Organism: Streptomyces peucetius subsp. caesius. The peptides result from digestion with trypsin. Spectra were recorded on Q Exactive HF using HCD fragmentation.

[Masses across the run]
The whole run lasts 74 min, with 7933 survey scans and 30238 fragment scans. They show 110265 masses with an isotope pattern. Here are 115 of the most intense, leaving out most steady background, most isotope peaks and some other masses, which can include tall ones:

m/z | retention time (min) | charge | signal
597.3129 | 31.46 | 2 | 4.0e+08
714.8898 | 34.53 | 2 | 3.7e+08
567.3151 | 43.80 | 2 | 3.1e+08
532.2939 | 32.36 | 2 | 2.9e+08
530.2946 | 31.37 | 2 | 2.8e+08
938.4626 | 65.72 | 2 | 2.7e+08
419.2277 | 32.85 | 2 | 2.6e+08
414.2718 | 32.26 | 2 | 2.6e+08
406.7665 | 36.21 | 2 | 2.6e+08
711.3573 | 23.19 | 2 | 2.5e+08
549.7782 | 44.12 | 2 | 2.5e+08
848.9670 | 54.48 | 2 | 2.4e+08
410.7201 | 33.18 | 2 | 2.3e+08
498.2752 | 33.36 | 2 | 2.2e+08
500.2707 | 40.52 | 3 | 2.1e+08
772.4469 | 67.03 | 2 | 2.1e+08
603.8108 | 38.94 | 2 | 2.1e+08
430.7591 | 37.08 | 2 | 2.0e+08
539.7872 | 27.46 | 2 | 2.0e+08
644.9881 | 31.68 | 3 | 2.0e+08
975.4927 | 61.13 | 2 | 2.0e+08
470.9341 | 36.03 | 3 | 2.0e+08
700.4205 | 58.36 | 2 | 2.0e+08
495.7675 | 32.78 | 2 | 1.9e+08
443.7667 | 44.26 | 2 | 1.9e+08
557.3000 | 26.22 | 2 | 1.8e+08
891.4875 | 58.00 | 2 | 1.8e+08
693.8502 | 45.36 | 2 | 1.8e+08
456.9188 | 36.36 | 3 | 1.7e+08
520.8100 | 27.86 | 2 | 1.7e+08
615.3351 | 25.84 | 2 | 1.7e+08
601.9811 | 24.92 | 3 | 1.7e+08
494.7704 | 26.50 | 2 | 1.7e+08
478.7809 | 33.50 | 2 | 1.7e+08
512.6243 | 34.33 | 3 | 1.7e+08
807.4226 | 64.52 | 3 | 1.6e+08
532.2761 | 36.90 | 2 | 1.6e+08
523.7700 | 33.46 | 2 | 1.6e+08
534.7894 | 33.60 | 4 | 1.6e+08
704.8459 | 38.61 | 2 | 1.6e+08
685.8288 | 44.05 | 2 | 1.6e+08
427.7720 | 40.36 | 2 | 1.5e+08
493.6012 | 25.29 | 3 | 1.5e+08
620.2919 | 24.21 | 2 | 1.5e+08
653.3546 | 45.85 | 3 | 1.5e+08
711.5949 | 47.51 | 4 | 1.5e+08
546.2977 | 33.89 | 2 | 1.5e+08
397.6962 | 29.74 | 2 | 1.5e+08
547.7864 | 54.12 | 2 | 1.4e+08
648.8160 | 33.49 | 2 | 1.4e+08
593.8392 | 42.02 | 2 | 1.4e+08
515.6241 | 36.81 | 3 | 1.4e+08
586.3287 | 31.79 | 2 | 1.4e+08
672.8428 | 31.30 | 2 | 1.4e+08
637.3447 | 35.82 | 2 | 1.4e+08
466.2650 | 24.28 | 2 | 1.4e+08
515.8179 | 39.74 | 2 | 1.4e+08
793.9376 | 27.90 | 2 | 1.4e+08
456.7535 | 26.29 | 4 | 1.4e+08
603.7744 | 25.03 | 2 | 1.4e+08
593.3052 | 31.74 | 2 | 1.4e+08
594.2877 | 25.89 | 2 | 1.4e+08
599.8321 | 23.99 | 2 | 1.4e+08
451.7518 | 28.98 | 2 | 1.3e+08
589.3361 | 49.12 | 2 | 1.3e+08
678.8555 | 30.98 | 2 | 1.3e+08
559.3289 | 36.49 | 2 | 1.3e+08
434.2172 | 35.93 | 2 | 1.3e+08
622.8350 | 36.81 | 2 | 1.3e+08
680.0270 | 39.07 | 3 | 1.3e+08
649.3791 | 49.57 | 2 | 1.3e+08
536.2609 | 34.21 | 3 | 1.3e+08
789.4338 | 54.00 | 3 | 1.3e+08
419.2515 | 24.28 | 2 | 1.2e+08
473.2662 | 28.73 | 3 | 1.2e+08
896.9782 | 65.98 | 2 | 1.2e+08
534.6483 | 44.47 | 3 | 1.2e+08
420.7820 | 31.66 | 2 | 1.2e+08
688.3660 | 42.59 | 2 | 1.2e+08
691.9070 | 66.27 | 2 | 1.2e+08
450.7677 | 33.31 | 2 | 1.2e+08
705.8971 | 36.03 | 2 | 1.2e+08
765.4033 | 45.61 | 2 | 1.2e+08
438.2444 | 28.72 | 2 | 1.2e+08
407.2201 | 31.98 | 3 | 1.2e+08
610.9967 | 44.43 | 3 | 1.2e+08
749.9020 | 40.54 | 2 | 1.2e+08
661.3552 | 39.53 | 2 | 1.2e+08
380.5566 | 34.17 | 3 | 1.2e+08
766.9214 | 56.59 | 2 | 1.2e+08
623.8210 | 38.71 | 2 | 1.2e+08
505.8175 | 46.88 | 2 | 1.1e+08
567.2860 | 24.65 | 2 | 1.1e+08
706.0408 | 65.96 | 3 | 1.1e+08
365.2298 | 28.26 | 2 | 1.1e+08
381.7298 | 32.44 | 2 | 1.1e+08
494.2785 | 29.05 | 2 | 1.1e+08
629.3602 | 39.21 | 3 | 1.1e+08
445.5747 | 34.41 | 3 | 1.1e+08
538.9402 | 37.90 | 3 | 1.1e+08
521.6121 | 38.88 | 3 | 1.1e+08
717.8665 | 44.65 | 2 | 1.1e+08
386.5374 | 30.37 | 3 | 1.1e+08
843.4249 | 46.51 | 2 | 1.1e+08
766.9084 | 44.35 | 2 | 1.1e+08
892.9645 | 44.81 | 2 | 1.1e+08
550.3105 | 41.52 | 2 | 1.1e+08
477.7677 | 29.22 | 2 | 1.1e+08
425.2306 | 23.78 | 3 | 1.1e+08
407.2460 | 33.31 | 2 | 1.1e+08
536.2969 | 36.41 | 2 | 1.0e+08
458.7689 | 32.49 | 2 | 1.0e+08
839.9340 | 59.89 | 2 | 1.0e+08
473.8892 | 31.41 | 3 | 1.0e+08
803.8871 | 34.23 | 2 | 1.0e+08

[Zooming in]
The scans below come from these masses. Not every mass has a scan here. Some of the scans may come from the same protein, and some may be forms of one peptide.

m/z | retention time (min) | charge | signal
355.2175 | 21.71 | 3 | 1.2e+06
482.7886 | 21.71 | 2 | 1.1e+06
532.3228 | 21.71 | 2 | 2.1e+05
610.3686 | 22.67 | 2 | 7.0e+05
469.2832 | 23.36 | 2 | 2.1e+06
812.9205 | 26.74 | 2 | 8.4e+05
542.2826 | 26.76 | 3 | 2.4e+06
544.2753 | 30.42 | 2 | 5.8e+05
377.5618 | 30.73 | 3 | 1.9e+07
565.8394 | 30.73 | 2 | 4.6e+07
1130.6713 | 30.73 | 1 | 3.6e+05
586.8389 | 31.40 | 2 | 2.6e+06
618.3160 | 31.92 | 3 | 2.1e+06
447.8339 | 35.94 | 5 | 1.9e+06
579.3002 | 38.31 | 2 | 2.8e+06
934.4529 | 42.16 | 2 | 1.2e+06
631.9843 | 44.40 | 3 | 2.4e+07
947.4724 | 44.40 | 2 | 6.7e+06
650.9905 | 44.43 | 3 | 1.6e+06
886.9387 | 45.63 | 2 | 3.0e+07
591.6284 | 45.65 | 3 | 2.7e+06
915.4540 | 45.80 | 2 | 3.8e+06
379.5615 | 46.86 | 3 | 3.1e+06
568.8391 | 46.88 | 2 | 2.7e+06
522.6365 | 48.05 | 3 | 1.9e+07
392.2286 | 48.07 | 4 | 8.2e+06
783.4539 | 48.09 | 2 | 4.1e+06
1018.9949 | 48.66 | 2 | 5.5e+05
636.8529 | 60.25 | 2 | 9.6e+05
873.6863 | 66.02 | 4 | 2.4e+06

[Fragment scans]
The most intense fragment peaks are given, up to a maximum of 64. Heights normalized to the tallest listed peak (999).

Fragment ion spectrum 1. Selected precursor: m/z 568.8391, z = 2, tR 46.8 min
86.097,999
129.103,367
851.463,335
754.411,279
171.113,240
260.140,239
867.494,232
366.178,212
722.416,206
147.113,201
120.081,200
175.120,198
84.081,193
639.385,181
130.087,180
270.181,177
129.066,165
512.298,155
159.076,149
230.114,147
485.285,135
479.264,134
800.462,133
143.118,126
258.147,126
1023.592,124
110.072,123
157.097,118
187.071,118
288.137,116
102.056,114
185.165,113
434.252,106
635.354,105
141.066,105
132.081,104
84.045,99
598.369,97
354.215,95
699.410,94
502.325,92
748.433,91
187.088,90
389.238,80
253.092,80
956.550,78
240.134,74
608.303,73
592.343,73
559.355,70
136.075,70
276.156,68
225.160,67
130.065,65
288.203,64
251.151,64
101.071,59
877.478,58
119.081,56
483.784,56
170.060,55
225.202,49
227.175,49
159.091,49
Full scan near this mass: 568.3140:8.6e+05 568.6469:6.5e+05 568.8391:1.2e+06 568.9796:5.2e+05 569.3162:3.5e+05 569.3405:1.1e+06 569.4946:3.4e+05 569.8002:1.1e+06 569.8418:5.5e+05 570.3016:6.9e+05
Suggested sequence: LGVIDHLLEK (very strong, 99%)
What each peak is: 86.097 is immonium L/I; 129.103 is y1-H2O+; 754.411 is y6+; 171.113 is b2+; 867.494 is y7+; 366.178 is int IDH; 147.113 is y1+; 84.081 is immonium K-NH3; 639.385 is y5+; 130.087 is y1-NH3+; 270.181 is b3+; 512.298 is y9++; 479.264 is int IDHL; 143.118 is a2+; 258.147 is y2-H2O+; 1023.592 is y9+; 110.072 is immonium H; 157.097 is int GV; 102.056 is immonium E; 434.252 is y7++; 635.354 is b6+; 84.045 is immonium E-H2O; 502.325 is y4+; 748.433 is b7+; 389.238 is y3+; 253.092 is int DH; 276.156 is y2+; 251.151 is int HL; 483.784 is y8++; 227.175 is int LL

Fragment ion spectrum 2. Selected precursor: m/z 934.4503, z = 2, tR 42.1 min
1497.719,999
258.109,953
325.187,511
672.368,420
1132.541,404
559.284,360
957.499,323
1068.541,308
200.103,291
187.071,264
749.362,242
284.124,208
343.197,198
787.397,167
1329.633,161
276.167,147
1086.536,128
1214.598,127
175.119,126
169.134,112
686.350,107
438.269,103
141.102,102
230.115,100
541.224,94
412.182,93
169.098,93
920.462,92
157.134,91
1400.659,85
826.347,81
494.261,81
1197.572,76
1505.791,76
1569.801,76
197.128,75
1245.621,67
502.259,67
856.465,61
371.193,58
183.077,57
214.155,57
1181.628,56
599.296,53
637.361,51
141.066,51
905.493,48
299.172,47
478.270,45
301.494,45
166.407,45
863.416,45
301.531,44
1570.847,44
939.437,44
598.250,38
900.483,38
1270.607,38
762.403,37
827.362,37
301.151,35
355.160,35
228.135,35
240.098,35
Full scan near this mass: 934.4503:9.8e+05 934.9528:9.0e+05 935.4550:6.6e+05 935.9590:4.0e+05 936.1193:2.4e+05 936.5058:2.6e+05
Suggested sequence: ADAIPADQEGLDIGPETR (strong, 90%)
What each peak is: 1497.719 is y14+; 258.109 is b3+; 672.368 is y6+; 559.284 is y5+; 957.499 is y9+; 1068.541 is y10-H2O+; 187.071 is b2+; 749.362 is y14++; 284.124 is int PAD; 343.197 is a4+; 787.397 is y7+; 1329.633 is y12+; 276.167 is y2+; 1086.536 is y10+; 1214.598 is y11+; 175.119 is y1+; 141.102 is int PA-CO; 230.115 is a3+; 541.224 is int PADQE; 412.182 is int PADQ; 169.098 is int PA; 1400.659 is y13+; 1197.572 is y11-NH3+; 502.259 is y4+; 371.193 is b4+; 599.296 is y11-NH3++; 598.250 is int PADQEG; 900.483 is y8+; 240.098 is b3-H2O+

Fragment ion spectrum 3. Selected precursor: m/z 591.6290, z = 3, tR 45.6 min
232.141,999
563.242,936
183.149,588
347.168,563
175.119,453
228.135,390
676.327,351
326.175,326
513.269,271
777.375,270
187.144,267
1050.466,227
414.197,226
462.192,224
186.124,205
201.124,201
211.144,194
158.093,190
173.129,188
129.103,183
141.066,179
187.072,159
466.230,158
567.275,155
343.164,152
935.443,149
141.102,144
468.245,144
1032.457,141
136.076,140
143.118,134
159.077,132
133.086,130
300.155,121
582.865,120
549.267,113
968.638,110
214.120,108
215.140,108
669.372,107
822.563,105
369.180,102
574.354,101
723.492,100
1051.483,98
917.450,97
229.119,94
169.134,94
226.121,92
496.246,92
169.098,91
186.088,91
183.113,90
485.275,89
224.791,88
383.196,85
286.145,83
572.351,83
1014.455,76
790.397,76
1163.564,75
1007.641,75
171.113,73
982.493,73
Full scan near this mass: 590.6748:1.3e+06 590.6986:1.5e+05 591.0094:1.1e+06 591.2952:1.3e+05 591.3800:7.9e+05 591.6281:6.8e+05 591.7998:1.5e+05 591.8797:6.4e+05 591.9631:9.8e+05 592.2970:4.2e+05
Suggested sequence: ADLNVPLDGTTITDDGR (very strong, 99%)
What each peak is: 232.141 is y2+; 563.242 is y5+; 183.149 is int PL-CO; 347.168 is y3+; 175.119 is y1+; 228.135 is int LN; 676.327 is y6+; 513.269 is b5+; 777.375 is y7+; 187.144 is int TI-CO; 1050.466 is y10+; 414.197 is b4+; 462.192 is y4+; 186.124 is int NV-CO; 201.124 is int DL-CO; 211.144 is int PL; 158.093 is y1-NH3+; 187.072 is b2+; 343.164 is int DLN; 935.443 is y9+; 1032.457 is y10-H2O+; 159.077 is a2+; 300.155 is b3+; 214.120 is int NV; 215.140 is int TI; 229.119 is int DL; 496.246 is b5-NH3+; 485.275 is a5+; 383.196 is int PLDG; 1163.564 is y11+

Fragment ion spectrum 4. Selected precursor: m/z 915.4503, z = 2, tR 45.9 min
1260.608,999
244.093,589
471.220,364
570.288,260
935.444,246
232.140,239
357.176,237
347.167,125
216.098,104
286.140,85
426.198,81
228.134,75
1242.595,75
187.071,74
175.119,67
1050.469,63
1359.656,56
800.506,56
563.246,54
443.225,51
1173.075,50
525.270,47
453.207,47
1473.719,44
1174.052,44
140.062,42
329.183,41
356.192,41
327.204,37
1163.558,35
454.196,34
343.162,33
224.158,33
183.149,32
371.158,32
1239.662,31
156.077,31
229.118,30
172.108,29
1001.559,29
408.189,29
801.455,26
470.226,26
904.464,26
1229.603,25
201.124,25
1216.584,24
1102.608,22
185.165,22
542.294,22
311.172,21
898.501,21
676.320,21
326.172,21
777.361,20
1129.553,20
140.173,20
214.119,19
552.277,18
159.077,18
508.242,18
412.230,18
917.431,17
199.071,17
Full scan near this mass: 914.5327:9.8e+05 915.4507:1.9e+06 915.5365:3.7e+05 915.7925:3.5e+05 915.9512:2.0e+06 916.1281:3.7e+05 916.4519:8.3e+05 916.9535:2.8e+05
Compared with scan 3, the neutral mass is about 57.02 Da heavier. Shared peaks include that scan's y1+, y2+, y3+, y5+, y6+, y9+, y10+ and y11+. Shifted by that mass: scan 3's b2+ to 244.093, b3+ to 357.176, b4+ to 471.220, b5+ to 570.288.
Suggested sequence: [+57.0215]-ADLNVPLDGTTITDDGR (moderate, 70%)
What each peak is: 1260.608 is y12+; 244.093 is b2+; 471.220 is b4+; 570.288 is b5+; 935.444 is y9+; 232.140 is y2+; 357.176 is b3+; 347.167 is y3+; 216.098 is a2+; 286.140 is int LDG; 228.134 is int LN; 1242.595 is y12-H2O+; 175.119 is y1+; 1050.469 is y10+; 563.246 is y5+; 443.225 is a4+; 453.207 is b4-H2O+; 1473.719 is y14+; 329.183 is a3+; 327.204 is int LNV; 1163.558 is y11+; 454.196 is b4-NH3+; 343.162 is int DLN; 229.118 is int DL; 201.124 is int DL-CO; 542.294 is a5+; 311.172 is int NVP; 676.320 is y6+; 326.172 is int PLD; 214.119 is int NV; 552.277 is b5-H2O+; 159.077 is int GT; 917.431 is y9-H2O+

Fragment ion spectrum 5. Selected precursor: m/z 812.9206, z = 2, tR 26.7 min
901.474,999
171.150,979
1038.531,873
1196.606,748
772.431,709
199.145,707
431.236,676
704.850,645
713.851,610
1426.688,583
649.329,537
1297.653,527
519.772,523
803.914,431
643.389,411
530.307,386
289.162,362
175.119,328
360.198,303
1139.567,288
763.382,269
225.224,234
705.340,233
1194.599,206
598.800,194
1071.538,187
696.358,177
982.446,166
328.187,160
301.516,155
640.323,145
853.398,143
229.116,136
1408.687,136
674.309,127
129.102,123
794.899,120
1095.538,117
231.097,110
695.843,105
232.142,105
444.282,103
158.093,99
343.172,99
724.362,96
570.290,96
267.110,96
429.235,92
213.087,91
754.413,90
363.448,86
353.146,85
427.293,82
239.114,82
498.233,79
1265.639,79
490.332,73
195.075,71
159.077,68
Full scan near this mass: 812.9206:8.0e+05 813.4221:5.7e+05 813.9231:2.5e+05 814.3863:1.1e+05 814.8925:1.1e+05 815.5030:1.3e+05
Suggested sequence: VVETGTHEELVAAGGR (very strong, 99%)
What each peak is: 901.474 is y9+; 171.150 is a2+; 1038.531 is y10+; 1196.606 is y12+; 772.431 is y8+; 199.145 is b2+; 431.236 is y5+; 704.850 is y14-H2O++; 713.851 is y14++; 1426.688 is y14+; 649.329 is y13++; 1297.653 is y13+; 519.772 is y10++; 803.914 is prec-H2O++; 643.389 is y7+; 530.307 is y6+; 289.162 is y3+; 175.119 is y1+; 360.198 is y4+; 1139.567 is y11+; 763.382 is y15++; 705.340 is y14-NH3++; 1194.599 is b11+; 598.800 is y12++; 982.446 is b9+; 328.187 is b3+; 640.323 is y13-H2O++; 853.398 is b8+; 229.116 is int VE; 1408.687 is y14-H2O+; 1095.538 is b10+; 231.097 is int ET; 232.142 is y2+; 158.093 is y1-NH3+; 343.172 is y4-NH3+; 724.362 is b7+; 570.290 is y11++; 267.110 is int HE; 429.235 is b4+; 213.087 is int ET-H2O; 754.413 is y8-H2O+; 239.114 is int TH; 1265.639 is b12+; 159.077 is int TG

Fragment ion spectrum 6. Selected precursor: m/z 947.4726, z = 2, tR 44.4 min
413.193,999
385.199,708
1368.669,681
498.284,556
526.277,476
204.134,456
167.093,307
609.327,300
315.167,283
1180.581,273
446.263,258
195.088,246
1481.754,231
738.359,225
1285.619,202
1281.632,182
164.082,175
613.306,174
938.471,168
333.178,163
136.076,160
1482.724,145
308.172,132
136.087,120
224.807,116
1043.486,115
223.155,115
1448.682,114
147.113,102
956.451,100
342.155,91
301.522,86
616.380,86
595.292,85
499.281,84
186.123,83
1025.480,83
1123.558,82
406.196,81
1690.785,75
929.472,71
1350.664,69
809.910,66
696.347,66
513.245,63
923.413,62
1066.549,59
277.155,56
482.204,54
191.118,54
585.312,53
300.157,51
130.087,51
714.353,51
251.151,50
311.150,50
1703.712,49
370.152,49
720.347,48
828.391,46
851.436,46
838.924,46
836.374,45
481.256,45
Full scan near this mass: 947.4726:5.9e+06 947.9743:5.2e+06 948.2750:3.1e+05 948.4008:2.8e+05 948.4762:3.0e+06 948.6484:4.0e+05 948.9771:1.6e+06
Suggested sequence: AFGHISTGGGASLEYLEGK (very strong, 99%)
What each peak is: 413.193 is b4+; 385.199 is a4+; 1368.669 is y14+; 498.284 is a5+; 526.277 is b5+; 204.134 is y2+; 167.093 is int GH-CO; 609.327 is y5+; 315.167 is y3-H2O+; 1180.581 is y12+; 446.263 is y4+; 195.088 is int GH; 1481.754 is y15+; 738.359 is y6+; 1285.619 is b14+; 1281.632 is y13+; 613.306 is b6+; 938.471 is y8+; 333.178 is y3+; 136.076 is immonium Y; 308.172 is int GHI; 1043.486 is b12+; 223.155 is int HI-CO; 1448.682 is b15+; 147.113 is y1+; 956.451 is b11+; 342.155 is int FGH; 595.292 is b6-H2O+; 186.123 is y2-H2O+; 1025.480 is b12-H2O+; 1123.558 is y11+; 406.196 is int LEY; 1690.785 is b17+; 1350.664 is y14-H2O+; 809.910 is y16++; 696.347 is b7-H2O+; 513.245 is b12-H2O++; 1066.549 is y10+; 277.155 is int YL; 191.118 is a2+; 585.312 is a6+; 300.157 is int LEG; 130.087 is y1-NH3+; 714.353 is b7+; 251.151 is int HI; 720.347 is y6-H2O+; 828.391 is b9+; 851.436 is y7+

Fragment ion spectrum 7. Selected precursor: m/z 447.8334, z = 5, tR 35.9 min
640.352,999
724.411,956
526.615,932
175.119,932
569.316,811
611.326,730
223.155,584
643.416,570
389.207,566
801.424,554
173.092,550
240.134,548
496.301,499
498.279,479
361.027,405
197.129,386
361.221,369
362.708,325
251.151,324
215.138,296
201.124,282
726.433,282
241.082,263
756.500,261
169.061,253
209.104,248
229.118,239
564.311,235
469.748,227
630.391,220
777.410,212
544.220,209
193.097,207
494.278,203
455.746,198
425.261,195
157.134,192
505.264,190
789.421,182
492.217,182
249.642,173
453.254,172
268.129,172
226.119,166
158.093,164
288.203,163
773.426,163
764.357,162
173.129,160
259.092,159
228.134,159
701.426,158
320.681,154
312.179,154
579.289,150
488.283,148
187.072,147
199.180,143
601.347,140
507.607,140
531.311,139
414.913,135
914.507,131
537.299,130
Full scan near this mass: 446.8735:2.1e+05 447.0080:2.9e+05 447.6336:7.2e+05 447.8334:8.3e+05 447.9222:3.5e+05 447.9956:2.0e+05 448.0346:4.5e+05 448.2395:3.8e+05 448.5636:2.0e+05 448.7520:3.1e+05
Suggested sequence: EGVEELGYDRVPLHAAHSVR selected as M+1 (very strong, 99%)
What each peak is: 640.352 is y6+; 526.615 is y14+++; 175.119 is y1+; 569.316 is y5+; 389.207 is y7++; 498.279 is y4+; 361.221 is y3+; 169.061 is b2-H2O+; 564.311 is y15+++; 777.410 is y7+; 544.220 is b5+; 494.278 is y9++; 789.421 is y14++; 492.217 is int GYDR; 249.642 is y4++; 453.254 is y12+++; 268.129 is b3-H2O+; 158.093 is y1-NH3+; 320.681 is y6++; 187.072 is b2+; 507.607 is y13+++; 414.913 is y11+++

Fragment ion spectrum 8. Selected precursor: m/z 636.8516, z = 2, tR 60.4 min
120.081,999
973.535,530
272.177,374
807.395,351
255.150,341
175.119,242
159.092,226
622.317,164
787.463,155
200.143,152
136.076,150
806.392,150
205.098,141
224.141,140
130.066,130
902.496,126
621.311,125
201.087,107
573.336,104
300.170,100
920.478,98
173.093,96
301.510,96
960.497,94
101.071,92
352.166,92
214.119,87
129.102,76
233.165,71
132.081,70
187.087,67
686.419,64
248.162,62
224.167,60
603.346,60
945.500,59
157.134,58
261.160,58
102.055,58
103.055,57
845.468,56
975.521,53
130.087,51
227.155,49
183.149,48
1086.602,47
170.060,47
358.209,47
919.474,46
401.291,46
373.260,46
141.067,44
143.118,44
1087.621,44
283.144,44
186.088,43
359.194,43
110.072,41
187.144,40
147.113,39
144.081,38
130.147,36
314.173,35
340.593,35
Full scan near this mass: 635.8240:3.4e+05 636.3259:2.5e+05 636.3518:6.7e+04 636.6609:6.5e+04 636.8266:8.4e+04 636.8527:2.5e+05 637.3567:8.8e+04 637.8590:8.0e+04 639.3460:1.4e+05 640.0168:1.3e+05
Suggested sequence: WLADTLAEVVR (very strong, 99%)
What each peak is: 973.535 is y9+; 272.177 is a2+; 175.119 is y1+; 159.092 is immonium W; 787.463 is y7+; 902.496 is y8+; 573.336 is y5+; 300.170 is b2+; 686.419 is y6+; 102.055 is immonium E; 1086.602 is y10+; 373.260 is y3+; 314.173 is int LAE

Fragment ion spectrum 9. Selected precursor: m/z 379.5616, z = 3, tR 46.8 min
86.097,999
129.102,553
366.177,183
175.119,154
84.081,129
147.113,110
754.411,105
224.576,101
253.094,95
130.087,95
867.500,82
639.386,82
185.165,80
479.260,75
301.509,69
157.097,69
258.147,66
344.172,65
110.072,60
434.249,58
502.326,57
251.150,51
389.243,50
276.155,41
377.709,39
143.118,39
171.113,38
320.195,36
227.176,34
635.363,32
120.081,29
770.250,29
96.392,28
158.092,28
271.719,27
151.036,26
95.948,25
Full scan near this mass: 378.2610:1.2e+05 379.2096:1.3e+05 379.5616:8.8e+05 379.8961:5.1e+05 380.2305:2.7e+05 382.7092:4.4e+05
Same neutral mass as scan 1, at another charge and at about the same time. Recurring here: scan 1's y1+, y2+, y3+, y4+, y5+, y6+, y7+ and y7++.
Suggested sequence: LGVIDHLLEK (very strong, 99%)
What each peak is: 86.097 is immonium L/I; 129.102 is y1-H2O+; 366.177 is int IDH; 84.081 is immonium K-NH3; 147.113 is y1+; 754.411 is y6+; 253.094 is int DH; 130.087 is y1-NH3+; 867.500 is y7+; 639.386 is y5+; 479.260 is int IDHL; 157.097 is int GV; 258.147 is y2-H2O+; 110.072 is immonium H; 434.249 is y7++; 502.326 is y4+; 251.150 is int HL; 389.243 is y3+; 276.155 is y2+; 377.709 is y6++; 143.118 is a2+; 171.113 is b2+; 320.195 is y5++; 227.176 is int LL; 635.363 is b6+

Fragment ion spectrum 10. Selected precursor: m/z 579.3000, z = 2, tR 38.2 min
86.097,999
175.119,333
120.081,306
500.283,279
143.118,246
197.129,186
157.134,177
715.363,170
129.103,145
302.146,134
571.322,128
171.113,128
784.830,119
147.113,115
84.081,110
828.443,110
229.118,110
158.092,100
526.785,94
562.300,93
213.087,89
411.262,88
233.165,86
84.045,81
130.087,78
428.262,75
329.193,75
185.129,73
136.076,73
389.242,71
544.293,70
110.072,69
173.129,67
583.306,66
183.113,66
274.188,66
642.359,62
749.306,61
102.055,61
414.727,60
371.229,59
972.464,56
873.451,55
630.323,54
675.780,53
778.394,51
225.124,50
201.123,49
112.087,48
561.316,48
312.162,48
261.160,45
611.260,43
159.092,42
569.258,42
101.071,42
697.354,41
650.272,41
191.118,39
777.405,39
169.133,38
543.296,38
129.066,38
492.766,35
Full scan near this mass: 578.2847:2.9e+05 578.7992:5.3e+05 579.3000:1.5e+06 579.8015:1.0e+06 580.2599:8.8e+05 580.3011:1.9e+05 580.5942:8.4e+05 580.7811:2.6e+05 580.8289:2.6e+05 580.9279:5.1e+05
Suggested sequence: LSEWAPVAER (moderate, 65%)
What each peak is: 86.097 is immonium L/I; 175.119 is y1+; 571.322 is y5+; 828.443 is y7+; 158.092 is y1-NH3+; 84.045 is immonium E-H2O; 173.129 is a2+; 183.113 is b2-H2O+; 642.359 is y6+; 102.055 is immonium E; 414.727 is y7++; 201.123 is b2+; 112.087 is immonium R-NH3; 159.092 is immonium W

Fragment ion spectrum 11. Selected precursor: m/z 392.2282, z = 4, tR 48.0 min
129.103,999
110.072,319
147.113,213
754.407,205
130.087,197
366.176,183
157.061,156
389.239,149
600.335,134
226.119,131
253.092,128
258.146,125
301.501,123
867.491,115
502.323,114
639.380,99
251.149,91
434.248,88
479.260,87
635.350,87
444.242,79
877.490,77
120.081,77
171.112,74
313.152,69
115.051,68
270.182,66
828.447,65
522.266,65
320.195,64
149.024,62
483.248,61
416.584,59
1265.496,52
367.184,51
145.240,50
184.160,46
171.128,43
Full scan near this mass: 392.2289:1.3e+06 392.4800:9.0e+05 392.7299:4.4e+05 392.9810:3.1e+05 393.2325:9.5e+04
Compared with scan 1, the neutral mass is about 429.22 Da heavier. Shared peaks include scan 1's y1+, y3+, y4+, y5+, y6+, y7+ and y7++. Moved by the same mass: scan 1's b2+ to 600.335 (b6+ here).
Suggested sequence: VSDKLGVIDHLLEK (very strong, 99%)
What each peak is: 129.103 is y1-H2O+; 110.072 is immonium H; 147.113 is y1+; 754.407 is y6+; 130.087 is y1-NH3+; 366.176 is int IDH; 389.239 is y3+; 600.335 is b6+; 258.146 is y2-H2O+; 867.491 is y7+; 502.323 is y4+; 639.380 is y5+; 434.248 is y7++; 479.260 is int IDHL; 444.242 is int SDKL; 270.182 is int LGV; 320.195 is y5++

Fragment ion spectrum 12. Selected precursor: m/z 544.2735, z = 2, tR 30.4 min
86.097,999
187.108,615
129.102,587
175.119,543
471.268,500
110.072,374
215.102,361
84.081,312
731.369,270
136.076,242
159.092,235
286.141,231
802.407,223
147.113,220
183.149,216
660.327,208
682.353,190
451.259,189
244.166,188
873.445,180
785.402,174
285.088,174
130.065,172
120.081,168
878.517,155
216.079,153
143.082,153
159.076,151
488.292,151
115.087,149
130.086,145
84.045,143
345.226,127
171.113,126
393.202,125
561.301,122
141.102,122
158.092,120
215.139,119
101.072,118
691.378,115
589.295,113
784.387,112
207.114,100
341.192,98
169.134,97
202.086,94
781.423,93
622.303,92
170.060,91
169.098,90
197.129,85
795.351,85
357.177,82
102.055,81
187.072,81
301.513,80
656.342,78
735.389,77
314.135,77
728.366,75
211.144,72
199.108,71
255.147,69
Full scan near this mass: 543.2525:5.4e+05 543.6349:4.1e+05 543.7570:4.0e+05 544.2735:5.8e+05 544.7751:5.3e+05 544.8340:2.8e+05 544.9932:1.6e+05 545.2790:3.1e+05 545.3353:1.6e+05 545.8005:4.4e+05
Suggested sequence: DVAAAAEDVAR (very strong, 99%)
What each peak is: 187.108 is a2+; 175.119 is y1+; 215.102 is b2+; 731.369 is y7+; 286.141 is b3+; 802.407 is y8+; 660.327 is y6+; 873.445 is y9+; 84.045 is immonium E-H2O; 345.226 is y3+; 158.092 is y1-NH3+; 589.295 is y5+; 357.177 is b4+; 102.055 is immonium E

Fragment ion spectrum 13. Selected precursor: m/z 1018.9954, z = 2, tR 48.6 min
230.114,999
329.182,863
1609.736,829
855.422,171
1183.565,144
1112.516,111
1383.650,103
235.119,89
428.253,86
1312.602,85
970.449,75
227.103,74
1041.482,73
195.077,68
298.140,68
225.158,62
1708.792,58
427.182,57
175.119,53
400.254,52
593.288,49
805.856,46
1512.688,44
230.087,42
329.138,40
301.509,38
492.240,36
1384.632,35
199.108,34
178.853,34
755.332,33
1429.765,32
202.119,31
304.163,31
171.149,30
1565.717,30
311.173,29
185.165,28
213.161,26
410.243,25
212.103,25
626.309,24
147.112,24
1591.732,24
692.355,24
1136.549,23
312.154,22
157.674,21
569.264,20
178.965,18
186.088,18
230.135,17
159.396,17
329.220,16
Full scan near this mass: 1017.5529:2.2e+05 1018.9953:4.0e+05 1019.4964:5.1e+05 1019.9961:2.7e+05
Suggested sequence: no reliable match

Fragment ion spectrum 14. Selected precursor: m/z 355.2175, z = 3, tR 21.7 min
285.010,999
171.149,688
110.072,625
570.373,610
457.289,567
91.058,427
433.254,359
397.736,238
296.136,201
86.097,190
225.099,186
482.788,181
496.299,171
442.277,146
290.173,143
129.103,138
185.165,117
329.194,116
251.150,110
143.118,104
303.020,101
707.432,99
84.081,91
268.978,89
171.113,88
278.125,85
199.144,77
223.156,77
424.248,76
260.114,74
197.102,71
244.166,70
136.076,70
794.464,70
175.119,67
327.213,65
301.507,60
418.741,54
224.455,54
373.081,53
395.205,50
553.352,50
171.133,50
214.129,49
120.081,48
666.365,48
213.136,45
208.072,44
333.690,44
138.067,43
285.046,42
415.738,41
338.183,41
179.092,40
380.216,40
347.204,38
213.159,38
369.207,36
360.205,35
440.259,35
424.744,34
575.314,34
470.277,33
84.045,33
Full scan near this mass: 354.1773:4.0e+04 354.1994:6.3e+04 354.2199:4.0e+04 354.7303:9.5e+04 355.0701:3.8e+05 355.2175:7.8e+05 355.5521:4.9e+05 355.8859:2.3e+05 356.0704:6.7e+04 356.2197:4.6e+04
Suggested sequence: VVASHLGRPK (very strong, 99%)
What each peak is: 171.149 is a2+; 110.072 is immonium H; 570.373 is y5+; 457.289 is y4+; 433.254 is y8++; 397.736 is y7++; 296.136 is int ASH; 86.097 is immonium L/I; 225.099 is int SH; 482.788 is y9++; 129.103 is y1-H2O+; 251.150 is int HL; 143.118 is int VA-CO; 707.432 is y6+; 84.081 is immonium K-NH3; 171.113 is int VA; 278.125 is int ASH-H2O; 199.144 is b2+; 223.156 is int HL-CO; 424.248 is y8-H2O++; 197.102 is int SH-CO; 244.166 is y2+; 794.464 is y7+; 327.213 is int LGR; 395.205 is int VASH; 214.129 is int GR; 338.183 is int SHL; 440.259 is y4-NH3+; 424.744 is y8-NH3++

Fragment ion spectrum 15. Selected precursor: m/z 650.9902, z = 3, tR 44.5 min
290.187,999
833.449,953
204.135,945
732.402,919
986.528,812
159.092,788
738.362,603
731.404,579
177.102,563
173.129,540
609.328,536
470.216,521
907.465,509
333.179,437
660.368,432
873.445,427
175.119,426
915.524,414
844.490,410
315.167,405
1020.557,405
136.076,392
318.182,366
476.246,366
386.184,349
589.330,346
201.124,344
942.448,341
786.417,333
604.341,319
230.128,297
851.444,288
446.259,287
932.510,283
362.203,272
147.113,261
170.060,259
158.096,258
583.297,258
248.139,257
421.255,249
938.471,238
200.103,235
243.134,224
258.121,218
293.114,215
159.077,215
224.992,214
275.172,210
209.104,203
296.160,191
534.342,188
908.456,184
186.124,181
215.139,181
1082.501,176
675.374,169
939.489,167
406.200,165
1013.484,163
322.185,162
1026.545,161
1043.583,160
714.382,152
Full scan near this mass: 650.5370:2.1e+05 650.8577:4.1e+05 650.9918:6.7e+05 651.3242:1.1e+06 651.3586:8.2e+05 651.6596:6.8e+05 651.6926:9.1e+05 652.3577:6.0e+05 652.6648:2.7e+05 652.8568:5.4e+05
Suggested sequence: AFGH[+57.0215]ISTGGGASLEYLEGK (very weak, 35%) / [+57.0215]-AFGHISTGGGASLEYLEGK (very weak, 30%)
What each peak is, assuming the first: 833.449 is y7-H2O+; 204.135 is y2+; 738.362 is y6+; 609.328 is y5+; 470.216 is b4+; 333.179 is y3+; 315.167 is y3-H2O+; 136.076 is immonium Y; 942.448 is b10+; 851.444 is y7+; 446.259 is y4+; 147.113 is y1+; 583.297 is b5+; 248.139 is a3+; 938.471 is y8+; 258.121 is b3-H2O+; 296.160 is y5-H2O++; 186.124 is y2-H2O+; 1082.501 is b12-H2O+; 406.200 is int LEY; 1013.484 is b11+

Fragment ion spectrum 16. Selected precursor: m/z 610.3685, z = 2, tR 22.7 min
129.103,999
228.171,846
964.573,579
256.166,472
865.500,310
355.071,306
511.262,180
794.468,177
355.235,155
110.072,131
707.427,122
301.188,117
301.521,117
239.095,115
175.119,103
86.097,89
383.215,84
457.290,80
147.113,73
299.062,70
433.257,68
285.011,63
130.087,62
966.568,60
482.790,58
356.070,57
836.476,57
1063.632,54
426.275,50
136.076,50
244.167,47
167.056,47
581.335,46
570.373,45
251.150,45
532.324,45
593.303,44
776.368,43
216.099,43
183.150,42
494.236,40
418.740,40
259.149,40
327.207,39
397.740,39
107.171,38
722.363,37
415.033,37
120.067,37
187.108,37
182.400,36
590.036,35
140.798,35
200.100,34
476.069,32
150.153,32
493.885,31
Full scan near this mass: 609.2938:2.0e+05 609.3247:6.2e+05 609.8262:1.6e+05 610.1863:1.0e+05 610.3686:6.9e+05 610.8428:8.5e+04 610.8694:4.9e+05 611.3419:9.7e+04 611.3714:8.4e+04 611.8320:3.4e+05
Compared with scan 14, the neutral mass is about 156.09 Da heavier. The peaks in common include scan 14's y2+, y4+, y5+, y6+, y7+, y7++, y8++ and y9++. Shifted by that mass: that scan's b2+ to 355.235 (b3+ here).
Suggested sequence: [+57.0215]-VVVASHLGRPK (moderate, 80%)
What each peak is: 129.103 is a1+; 228.171 is a2+; 964.573 is y9+; 256.166 is b2+; 865.500 is y8+; 794.468 is y7+; 355.235 is b3+; 110.072 is immonium H; 707.427 is y6+; 86.097 is immonium L/I; 457.290 is y4+; 147.113 is y1+; 433.257 is y8++; 130.087 is y1-NH3+; 482.790 is y9++; 1063.632 is y10+; 426.275 is b4+; 244.167 is y2+; 570.373 is y5+; 251.150 is int HL; 532.324 is y10++; 397.740 is y7++

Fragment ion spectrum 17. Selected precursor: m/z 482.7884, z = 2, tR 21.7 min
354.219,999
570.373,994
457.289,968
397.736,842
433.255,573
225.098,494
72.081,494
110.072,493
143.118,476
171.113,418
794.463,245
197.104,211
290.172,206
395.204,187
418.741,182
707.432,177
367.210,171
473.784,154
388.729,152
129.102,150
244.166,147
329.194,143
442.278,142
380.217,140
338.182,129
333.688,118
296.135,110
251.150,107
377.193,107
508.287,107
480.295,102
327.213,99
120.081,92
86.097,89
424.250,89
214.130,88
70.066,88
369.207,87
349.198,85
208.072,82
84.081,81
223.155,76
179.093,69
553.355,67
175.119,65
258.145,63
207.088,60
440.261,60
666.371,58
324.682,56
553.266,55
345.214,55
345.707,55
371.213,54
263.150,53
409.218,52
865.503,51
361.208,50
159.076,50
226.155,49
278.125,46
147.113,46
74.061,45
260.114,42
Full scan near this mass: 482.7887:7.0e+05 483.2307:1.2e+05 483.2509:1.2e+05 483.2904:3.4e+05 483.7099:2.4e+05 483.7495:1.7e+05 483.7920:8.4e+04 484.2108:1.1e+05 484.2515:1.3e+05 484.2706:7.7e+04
Compared with scan 14, this peptide measures about 99.07 Da lighter. The two peak together, so the shorter may have broken off the longer in the ion source. The peaks in common include scan 14's y2+, y4+, y5+, y6+, y7+, y7++ and y8++.
Suggested sequence: VASHLGRPK (very strong, 99%)
What each peak is: 354.219 is y6++; 570.373 is y5+; 457.289 is y4+; 397.736 is y7++; 433.255 is y8++; 225.098 is int SH; 72.081 is immonium V; 110.072 is immonium H; 143.118 is a2+; 171.113 is b2+; 794.463 is y7+; 197.104 is int SH-CO; 395.204 is b4+; 707.432 is y6+; 367.210 is a4+; 473.784 is prec-H2O++; 388.729 is y7-H2O++; 129.102 is y1-H2O+; 244.166 is y2+; 338.182 is int SHL; 296.135 is int ASH; 251.150 is int HL; 377.193 is b4-H2O+; 508.287 is b5+; 480.295 is a5+; 327.213 is int LGR; 86.097 is immonium L/I; 424.250 is y8-H2O++; 214.130 is int GR; 70.066 is immonium P; 84.081 is immonium K-NH3; 223.155 is int HL-CO; 258.145 is b3+; 207.088 is int SH-H2O; 440.261 is y4-NH3+; 345.707 is y6-NH3++; 409.218 is int ASHL; 865.503 is y8+; 361.208 is b7++; 159.076 is int AS; 226.155 is y2-H2O+; 278.125 is int ASH-H2O; 147.113 is y1+

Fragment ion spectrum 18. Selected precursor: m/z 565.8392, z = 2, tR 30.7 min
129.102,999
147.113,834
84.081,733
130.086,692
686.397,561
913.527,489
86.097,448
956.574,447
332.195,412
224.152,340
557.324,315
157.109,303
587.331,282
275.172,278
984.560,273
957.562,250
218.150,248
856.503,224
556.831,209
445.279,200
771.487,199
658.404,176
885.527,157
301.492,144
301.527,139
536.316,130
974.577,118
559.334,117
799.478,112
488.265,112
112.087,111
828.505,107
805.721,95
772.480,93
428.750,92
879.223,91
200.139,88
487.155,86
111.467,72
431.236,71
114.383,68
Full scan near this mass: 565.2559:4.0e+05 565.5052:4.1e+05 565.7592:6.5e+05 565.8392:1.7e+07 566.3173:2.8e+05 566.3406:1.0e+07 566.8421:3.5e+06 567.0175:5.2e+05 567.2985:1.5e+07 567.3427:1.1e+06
Suggested sequence: RPYAVVLGGAK (very strong, 99%)
What each peak is: 129.102 is y1-H2O+; 147.113 is y1+; 84.081 is immonium K-NH3; 130.086 is y1-NH3+; 686.397 is b6+; 913.527 is b9+; 86.097 is immonium L/I; 956.574 is a10+; 332.195 is y4+; 557.324 is prec-NH3++; 587.331 is b5+; 275.172 is y3+; 984.560 is b10+; 218.150 is y2+; 856.503 is b8+; 556.831 is prec-H2O++; 445.279 is y5+; 771.487 is a7+; 658.404 is a6+; 885.527 is a9+; 974.577 is y10+; 559.334 is a5+; 799.478 is b7+; 488.265 is b4+; 112.087 is immonium R-NH3; 828.505 is a8+; 428.750 is b8++; 200.139 is y2-H2O+

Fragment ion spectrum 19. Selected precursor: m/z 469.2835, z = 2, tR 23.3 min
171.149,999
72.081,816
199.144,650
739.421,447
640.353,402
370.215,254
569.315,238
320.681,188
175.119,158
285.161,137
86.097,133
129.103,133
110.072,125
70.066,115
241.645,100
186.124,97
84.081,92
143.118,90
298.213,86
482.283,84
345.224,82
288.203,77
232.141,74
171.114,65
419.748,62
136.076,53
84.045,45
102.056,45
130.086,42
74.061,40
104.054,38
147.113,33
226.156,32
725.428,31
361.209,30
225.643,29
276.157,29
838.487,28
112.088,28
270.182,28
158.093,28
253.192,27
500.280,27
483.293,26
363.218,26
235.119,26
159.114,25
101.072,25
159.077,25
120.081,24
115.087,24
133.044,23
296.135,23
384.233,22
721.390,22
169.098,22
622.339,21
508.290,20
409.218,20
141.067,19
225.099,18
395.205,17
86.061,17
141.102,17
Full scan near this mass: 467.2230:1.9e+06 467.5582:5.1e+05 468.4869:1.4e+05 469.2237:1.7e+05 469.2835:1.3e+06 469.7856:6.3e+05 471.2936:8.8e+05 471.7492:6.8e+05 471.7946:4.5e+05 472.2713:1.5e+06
Suggested sequence: VVVASHLGR (very strong, 99%)
What each peak is: 171.149 is a2+; 72.081 is immonium V; 199.144 is b2+; 739.421 is y7+; 640.353 is y6+; 370.215 is y7++; 569.315 is y5+; 320.681 is y6++; 175.119 is y1+; 285.161 is y5++; 86.097 is immonium L/I; 110.072 is immonium H; 241.645 is y4++; 143.118 is int VA-CO; 298.213 is b3+; 482.283 is y4+; 345.224 is y3+; 232.141 is y2+; 171.114 is int VA; 419.748 is y8++; 361.209 is y7-H2O++; 276.157 is y5-H2O++; 838.487 is y8+; 112.088 is immonium R-NH3; 270.182 is int VVA; 158.093 is y1-NH3+; 159.077 is int AS; 296.135 is int ASH; 622.339 is y6-H2O+; 409.218 is int ASHL; 141.067 is int AS-H2O; 225.099 is int SH; 395.205 is int VASH

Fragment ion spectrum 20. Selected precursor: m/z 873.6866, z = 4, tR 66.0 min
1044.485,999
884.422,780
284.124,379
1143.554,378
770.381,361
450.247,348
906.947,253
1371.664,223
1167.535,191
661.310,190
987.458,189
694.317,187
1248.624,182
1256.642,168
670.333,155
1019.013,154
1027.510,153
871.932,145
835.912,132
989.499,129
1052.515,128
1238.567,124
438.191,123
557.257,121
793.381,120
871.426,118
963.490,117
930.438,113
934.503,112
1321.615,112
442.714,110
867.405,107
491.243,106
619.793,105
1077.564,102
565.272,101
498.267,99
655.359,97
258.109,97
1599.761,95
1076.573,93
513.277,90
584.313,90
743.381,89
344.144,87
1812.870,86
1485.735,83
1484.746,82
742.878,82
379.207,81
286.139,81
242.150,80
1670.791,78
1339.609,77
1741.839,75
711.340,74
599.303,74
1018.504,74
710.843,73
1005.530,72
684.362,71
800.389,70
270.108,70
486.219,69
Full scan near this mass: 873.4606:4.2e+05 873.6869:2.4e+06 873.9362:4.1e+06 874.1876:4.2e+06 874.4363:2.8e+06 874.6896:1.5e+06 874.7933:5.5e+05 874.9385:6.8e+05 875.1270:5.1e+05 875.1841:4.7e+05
Suggested sequence: VRQEAADNPADATVQIAAADLDLVGGHVEDAFGR (very strong, 99%)
What each peak is: 1044.485 is y10+; 884.422 is b8+; 284.124 is int PAD; 1143.554 is y11+; 770.381 is b7+; 450.247 is y4+; 906.947 is y18++; 1371.664 is y13+; 1167.535 is b11+; 661.310 is b13-H2O++; 987.458 is y9+; 694.317 is y6+; 1256.642 is y12+; 1019.013 is y20-NH3++; 1027.510 is y20++; 871.932 is y17++ isotope; 835.912 is y16++; 1052.515 is b10+; 1238.567 is b12+; 793.381 is y7+; 871.426 is y17++; 963.490 is y19++; 930.438 is y8+; 1321.615 is b13-H2O+; 442.714 is b8++; 867.405 is b8-NH3+; 491.243 is b9++; 619.793 is b12++; 565.272 is y5+; 655.359 is b6+; 258.109 is int QE; 1599.761 is y15+; 513.277 is b4+; 584.313 is b5+; 743.381 is y14++ isotope; 344.144 is int DLD; 1812.870 is y18+; 1484.746 is y14+; 742.878 is y14++; 379.207 is y3+; 242.150 is int QI; 1670.791 is y16+; 1339.609 is b13+; 1741.839 is y17+; 711.340 is b14-NH3++; 1018.504 is y20-H2O++; 710.843 is b14-H2O++; 800.389 is y15++

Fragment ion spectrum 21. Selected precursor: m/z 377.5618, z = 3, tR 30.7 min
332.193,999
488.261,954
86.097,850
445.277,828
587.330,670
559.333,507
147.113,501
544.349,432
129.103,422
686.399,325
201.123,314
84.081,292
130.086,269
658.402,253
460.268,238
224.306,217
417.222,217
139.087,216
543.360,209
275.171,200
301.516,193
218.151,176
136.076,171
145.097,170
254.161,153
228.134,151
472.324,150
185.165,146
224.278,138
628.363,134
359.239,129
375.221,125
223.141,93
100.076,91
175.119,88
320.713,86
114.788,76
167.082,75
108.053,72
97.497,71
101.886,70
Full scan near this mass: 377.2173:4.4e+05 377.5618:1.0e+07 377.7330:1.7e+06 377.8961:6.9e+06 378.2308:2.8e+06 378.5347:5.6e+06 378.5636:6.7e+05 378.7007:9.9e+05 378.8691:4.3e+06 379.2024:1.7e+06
Same neutral mass as scan 18, at another charge and at about the same time. The peaks in common include scan 18's b4+, b5+, b6+, y1+, y2+, y3+, y4+ and y5+.
Suggested sequence: RPYAVVLGGAK (very strong, 99%)
What each peak is: 332.193 is y4+; 488.261 is b4+; 86.097 is immonium L/I; 445.277 is y5+; 587.330 is b5+; 559.333 is a5+; 147.113 is y1+; 544.349 is y6+; 129.103 is y1-H2O+; 686.399 is b6+; 201.123 is y2-NH3+; 84.081 is immonium K-NH3; 130.086 is y1-NH3+; 658.402 is a6+; 460.268 is a4+; 417.222 is b3+; 275.171 is y3+; 218.151 is y2+; 136.076 is immonium Y; 254.161 is b2+; 228.134 is int LGG; 223.141 is y5++

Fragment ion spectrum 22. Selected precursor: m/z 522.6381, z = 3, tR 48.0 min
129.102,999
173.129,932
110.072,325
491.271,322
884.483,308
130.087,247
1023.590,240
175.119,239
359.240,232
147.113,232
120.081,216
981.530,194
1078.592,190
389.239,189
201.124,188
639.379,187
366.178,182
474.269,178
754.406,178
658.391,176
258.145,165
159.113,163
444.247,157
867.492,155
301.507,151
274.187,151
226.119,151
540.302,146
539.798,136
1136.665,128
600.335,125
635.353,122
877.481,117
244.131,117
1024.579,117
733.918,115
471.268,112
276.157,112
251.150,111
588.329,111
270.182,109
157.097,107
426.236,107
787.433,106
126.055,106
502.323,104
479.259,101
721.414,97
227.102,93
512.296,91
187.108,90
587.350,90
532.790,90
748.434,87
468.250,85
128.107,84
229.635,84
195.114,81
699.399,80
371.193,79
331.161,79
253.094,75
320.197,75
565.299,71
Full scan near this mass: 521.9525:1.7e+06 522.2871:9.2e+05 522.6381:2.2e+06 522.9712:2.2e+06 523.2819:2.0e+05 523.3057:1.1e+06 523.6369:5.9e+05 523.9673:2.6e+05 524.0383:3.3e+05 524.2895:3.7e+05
The same neutral mass as scan 11, in a different charge state and at about the same time. Shared peaks include scan 11's b6+, y1+, y3+, y4+, y5+, y5++, y6+ and y7+.
Suggested sequence: VSDKLGVIDHLLEK (very strong, 99%)
What each peak is: 129.102 is y1-H2O+; 110.072 is immonium H; 130.087 is y1-NH3+; 1023.590 is y9+; 147.113 is y1+; 389.239 is y3+; 639.379 is y5+; 366.178 is int IDH; 754.406 is y6+; 258.145 is y2-H2O+; 159.113 is a2+; 444.247 is int SDKL; 867.492 is y7+; 1136.665 is y10+; 600.335 is b6+; 733.918 is y13++; 276.157 is y2+; 270.182 is int LGV; 502.323 is y4+; 479.259 is int IDHL; 512.296 is y9++; 187.108 is b2+; 532.790 is b10++; 699.399 is b7+; 331.161 is int SDK; 320.197 is y5++
Probable co-eluting peptide: SITSPPPPEALDALR (3+, m/z 521.95): 175.119 is y1+; 201.124 is b2+; 359.240 is y3+; 474.269 is y4+; 587.350 is y5+; 658.391 is y6+; 787.433 is y7+; 884.483 is y8+; 981.530 is y9+; 1078.592 is y10+

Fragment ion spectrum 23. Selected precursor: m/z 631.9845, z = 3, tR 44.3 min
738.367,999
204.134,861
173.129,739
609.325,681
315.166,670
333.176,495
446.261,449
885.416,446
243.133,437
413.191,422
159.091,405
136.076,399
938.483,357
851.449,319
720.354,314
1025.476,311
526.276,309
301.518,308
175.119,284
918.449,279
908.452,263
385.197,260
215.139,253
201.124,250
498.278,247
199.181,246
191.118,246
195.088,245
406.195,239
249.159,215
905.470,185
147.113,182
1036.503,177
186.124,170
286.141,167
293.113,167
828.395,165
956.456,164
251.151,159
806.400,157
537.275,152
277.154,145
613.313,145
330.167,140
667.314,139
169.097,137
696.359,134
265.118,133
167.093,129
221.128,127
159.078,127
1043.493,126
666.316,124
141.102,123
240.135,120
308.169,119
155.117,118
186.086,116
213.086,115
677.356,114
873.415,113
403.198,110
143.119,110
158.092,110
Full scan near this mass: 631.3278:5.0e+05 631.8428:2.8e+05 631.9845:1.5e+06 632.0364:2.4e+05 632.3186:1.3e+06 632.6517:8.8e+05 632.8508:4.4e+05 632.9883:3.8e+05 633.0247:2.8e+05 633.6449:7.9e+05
The same neutral mass as scan 6, in a different charge state and at about the same time. The peaks in common include scan 6's y1+, y2+, y3+, y4+, y5+, y6+, y7+ and y8+.
Suggested sequence: AFGHISTGGGASLEYLEGK (very strong, 99%)
What each peak is: 738.367 is y6+; 204.134 is y2+; 173.129 is int IS-CO; 609.325 is y5+; 315.166 is y3-H2O+; 333.176 is y3+; 446.261 is y4+; 885.416 is b10+; 243.133 is int LE; 413.191 is b4+; 136.076 is immonium Y; 938.483 is y8+; 851.449 is y7+; 720.354 is y6-H2O+; 1025.476 is b12-H2O+; 526.276 is b5+; 385.197 is a4+; 215.139 is int LE-CO; 201.124 is int IS; 191.118 is a2+; 195.088 is int GH; 406.195 is int LEY; 249.159 is int YL-CO; 147.113 is y1+; 186.124 is y2-H2O+; 293.113 is int EY; 828.395 is b9+; 956.456 is b11+; 251.151 is int HI; 277.154 is int YL; 613.313 is b6+; 330.167 is int SLE; 265.118 is int EY-CO; 167.093 is y3++; 159.078 is int TG; 1043.493 is b12+; 308.169 is int GHI; 186.086 is int GGA
Probable co-eluting peptide: IIQELESQFR (2+, m/z 631.84): 175.119 is y1+; 537.275 is y4+; 666.316 is y5+; 908.452 is y7+; 1036.503 is y8+

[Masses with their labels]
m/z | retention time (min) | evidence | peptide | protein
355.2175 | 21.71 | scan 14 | VVASHLGRPK | pgk
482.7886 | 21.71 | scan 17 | VASHLGRPK | pgk
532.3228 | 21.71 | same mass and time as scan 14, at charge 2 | VVASHLGRPK | pgk
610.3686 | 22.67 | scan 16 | [+57.0215]-VVVASHLGRPK (uncertain) | pgk, if the peptide is right
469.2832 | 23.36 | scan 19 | VVVASHLGR | pgk
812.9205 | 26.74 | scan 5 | VVETGTHEELVAAGGR | -
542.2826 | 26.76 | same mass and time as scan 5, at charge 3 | VVETGTHEELVAAGGR | -
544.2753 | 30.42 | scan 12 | DVAAAAEDVAR | -
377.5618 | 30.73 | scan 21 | RPYAVVLGGAK | pgk
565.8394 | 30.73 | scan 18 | RPYAVVLGGAK | pgk
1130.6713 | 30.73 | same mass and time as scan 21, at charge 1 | RPYAVVLGGAK | pgk
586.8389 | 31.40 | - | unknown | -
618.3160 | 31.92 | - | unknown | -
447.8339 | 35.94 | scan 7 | EGVEELGYDRVPLHAAHSVR selected as M+1 | -
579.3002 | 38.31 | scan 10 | LSEWAPVAER (uncertain) | -
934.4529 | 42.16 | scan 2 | ADAIPADQEGLDIGPETR | pgk
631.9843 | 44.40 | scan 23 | AFGHISTGGGASLEYLEGK | pgk
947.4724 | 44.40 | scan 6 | AFGHISTGGGASLEYLEGK | pgk
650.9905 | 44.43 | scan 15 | AFGH[+57.0215]ISTGGGASLEYLEGK (only a guess) | pgk, if the peptide is right
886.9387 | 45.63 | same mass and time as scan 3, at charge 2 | ADLNVPLDGTTITDDGR | pgk
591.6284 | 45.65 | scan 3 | ADLNVPLDGTTITDDGR | pgk
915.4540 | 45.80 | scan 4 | [+57.0215]-ADLNVPLDGTTITDDGR (uncertain) | pgk, if the peptide is right
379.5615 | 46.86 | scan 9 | LGVIDHLLEK | pgk
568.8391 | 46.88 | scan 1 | LGVIDHLLEK | pgk
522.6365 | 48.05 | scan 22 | VSDKLGVIDHLLEK | pgk
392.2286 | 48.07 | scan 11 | VSDKLGVIDHLLEK | pgk
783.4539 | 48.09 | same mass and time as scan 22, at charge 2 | VSDKLGVIDHLLEK | pgk
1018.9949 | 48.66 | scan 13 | unknown | -
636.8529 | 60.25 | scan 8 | WLADTLAEVVR | -
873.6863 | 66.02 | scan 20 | VRQEAADNPADATVQIAAADLDLVGGHVEDAFGR | -

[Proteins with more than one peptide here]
- Scans 1, 2, 3, 6, 9, 11, 14, 17, 18, 19, 21, 22 and 23: 9 peptides of Phosphoglycerate kinase (pgk, A0ABY6I3F0). These scans cover residues 21-37, 55-65, 192-216, 293-310 and 375-393 of its 403 residues. Scans 4, 15 and 16 may belong here too.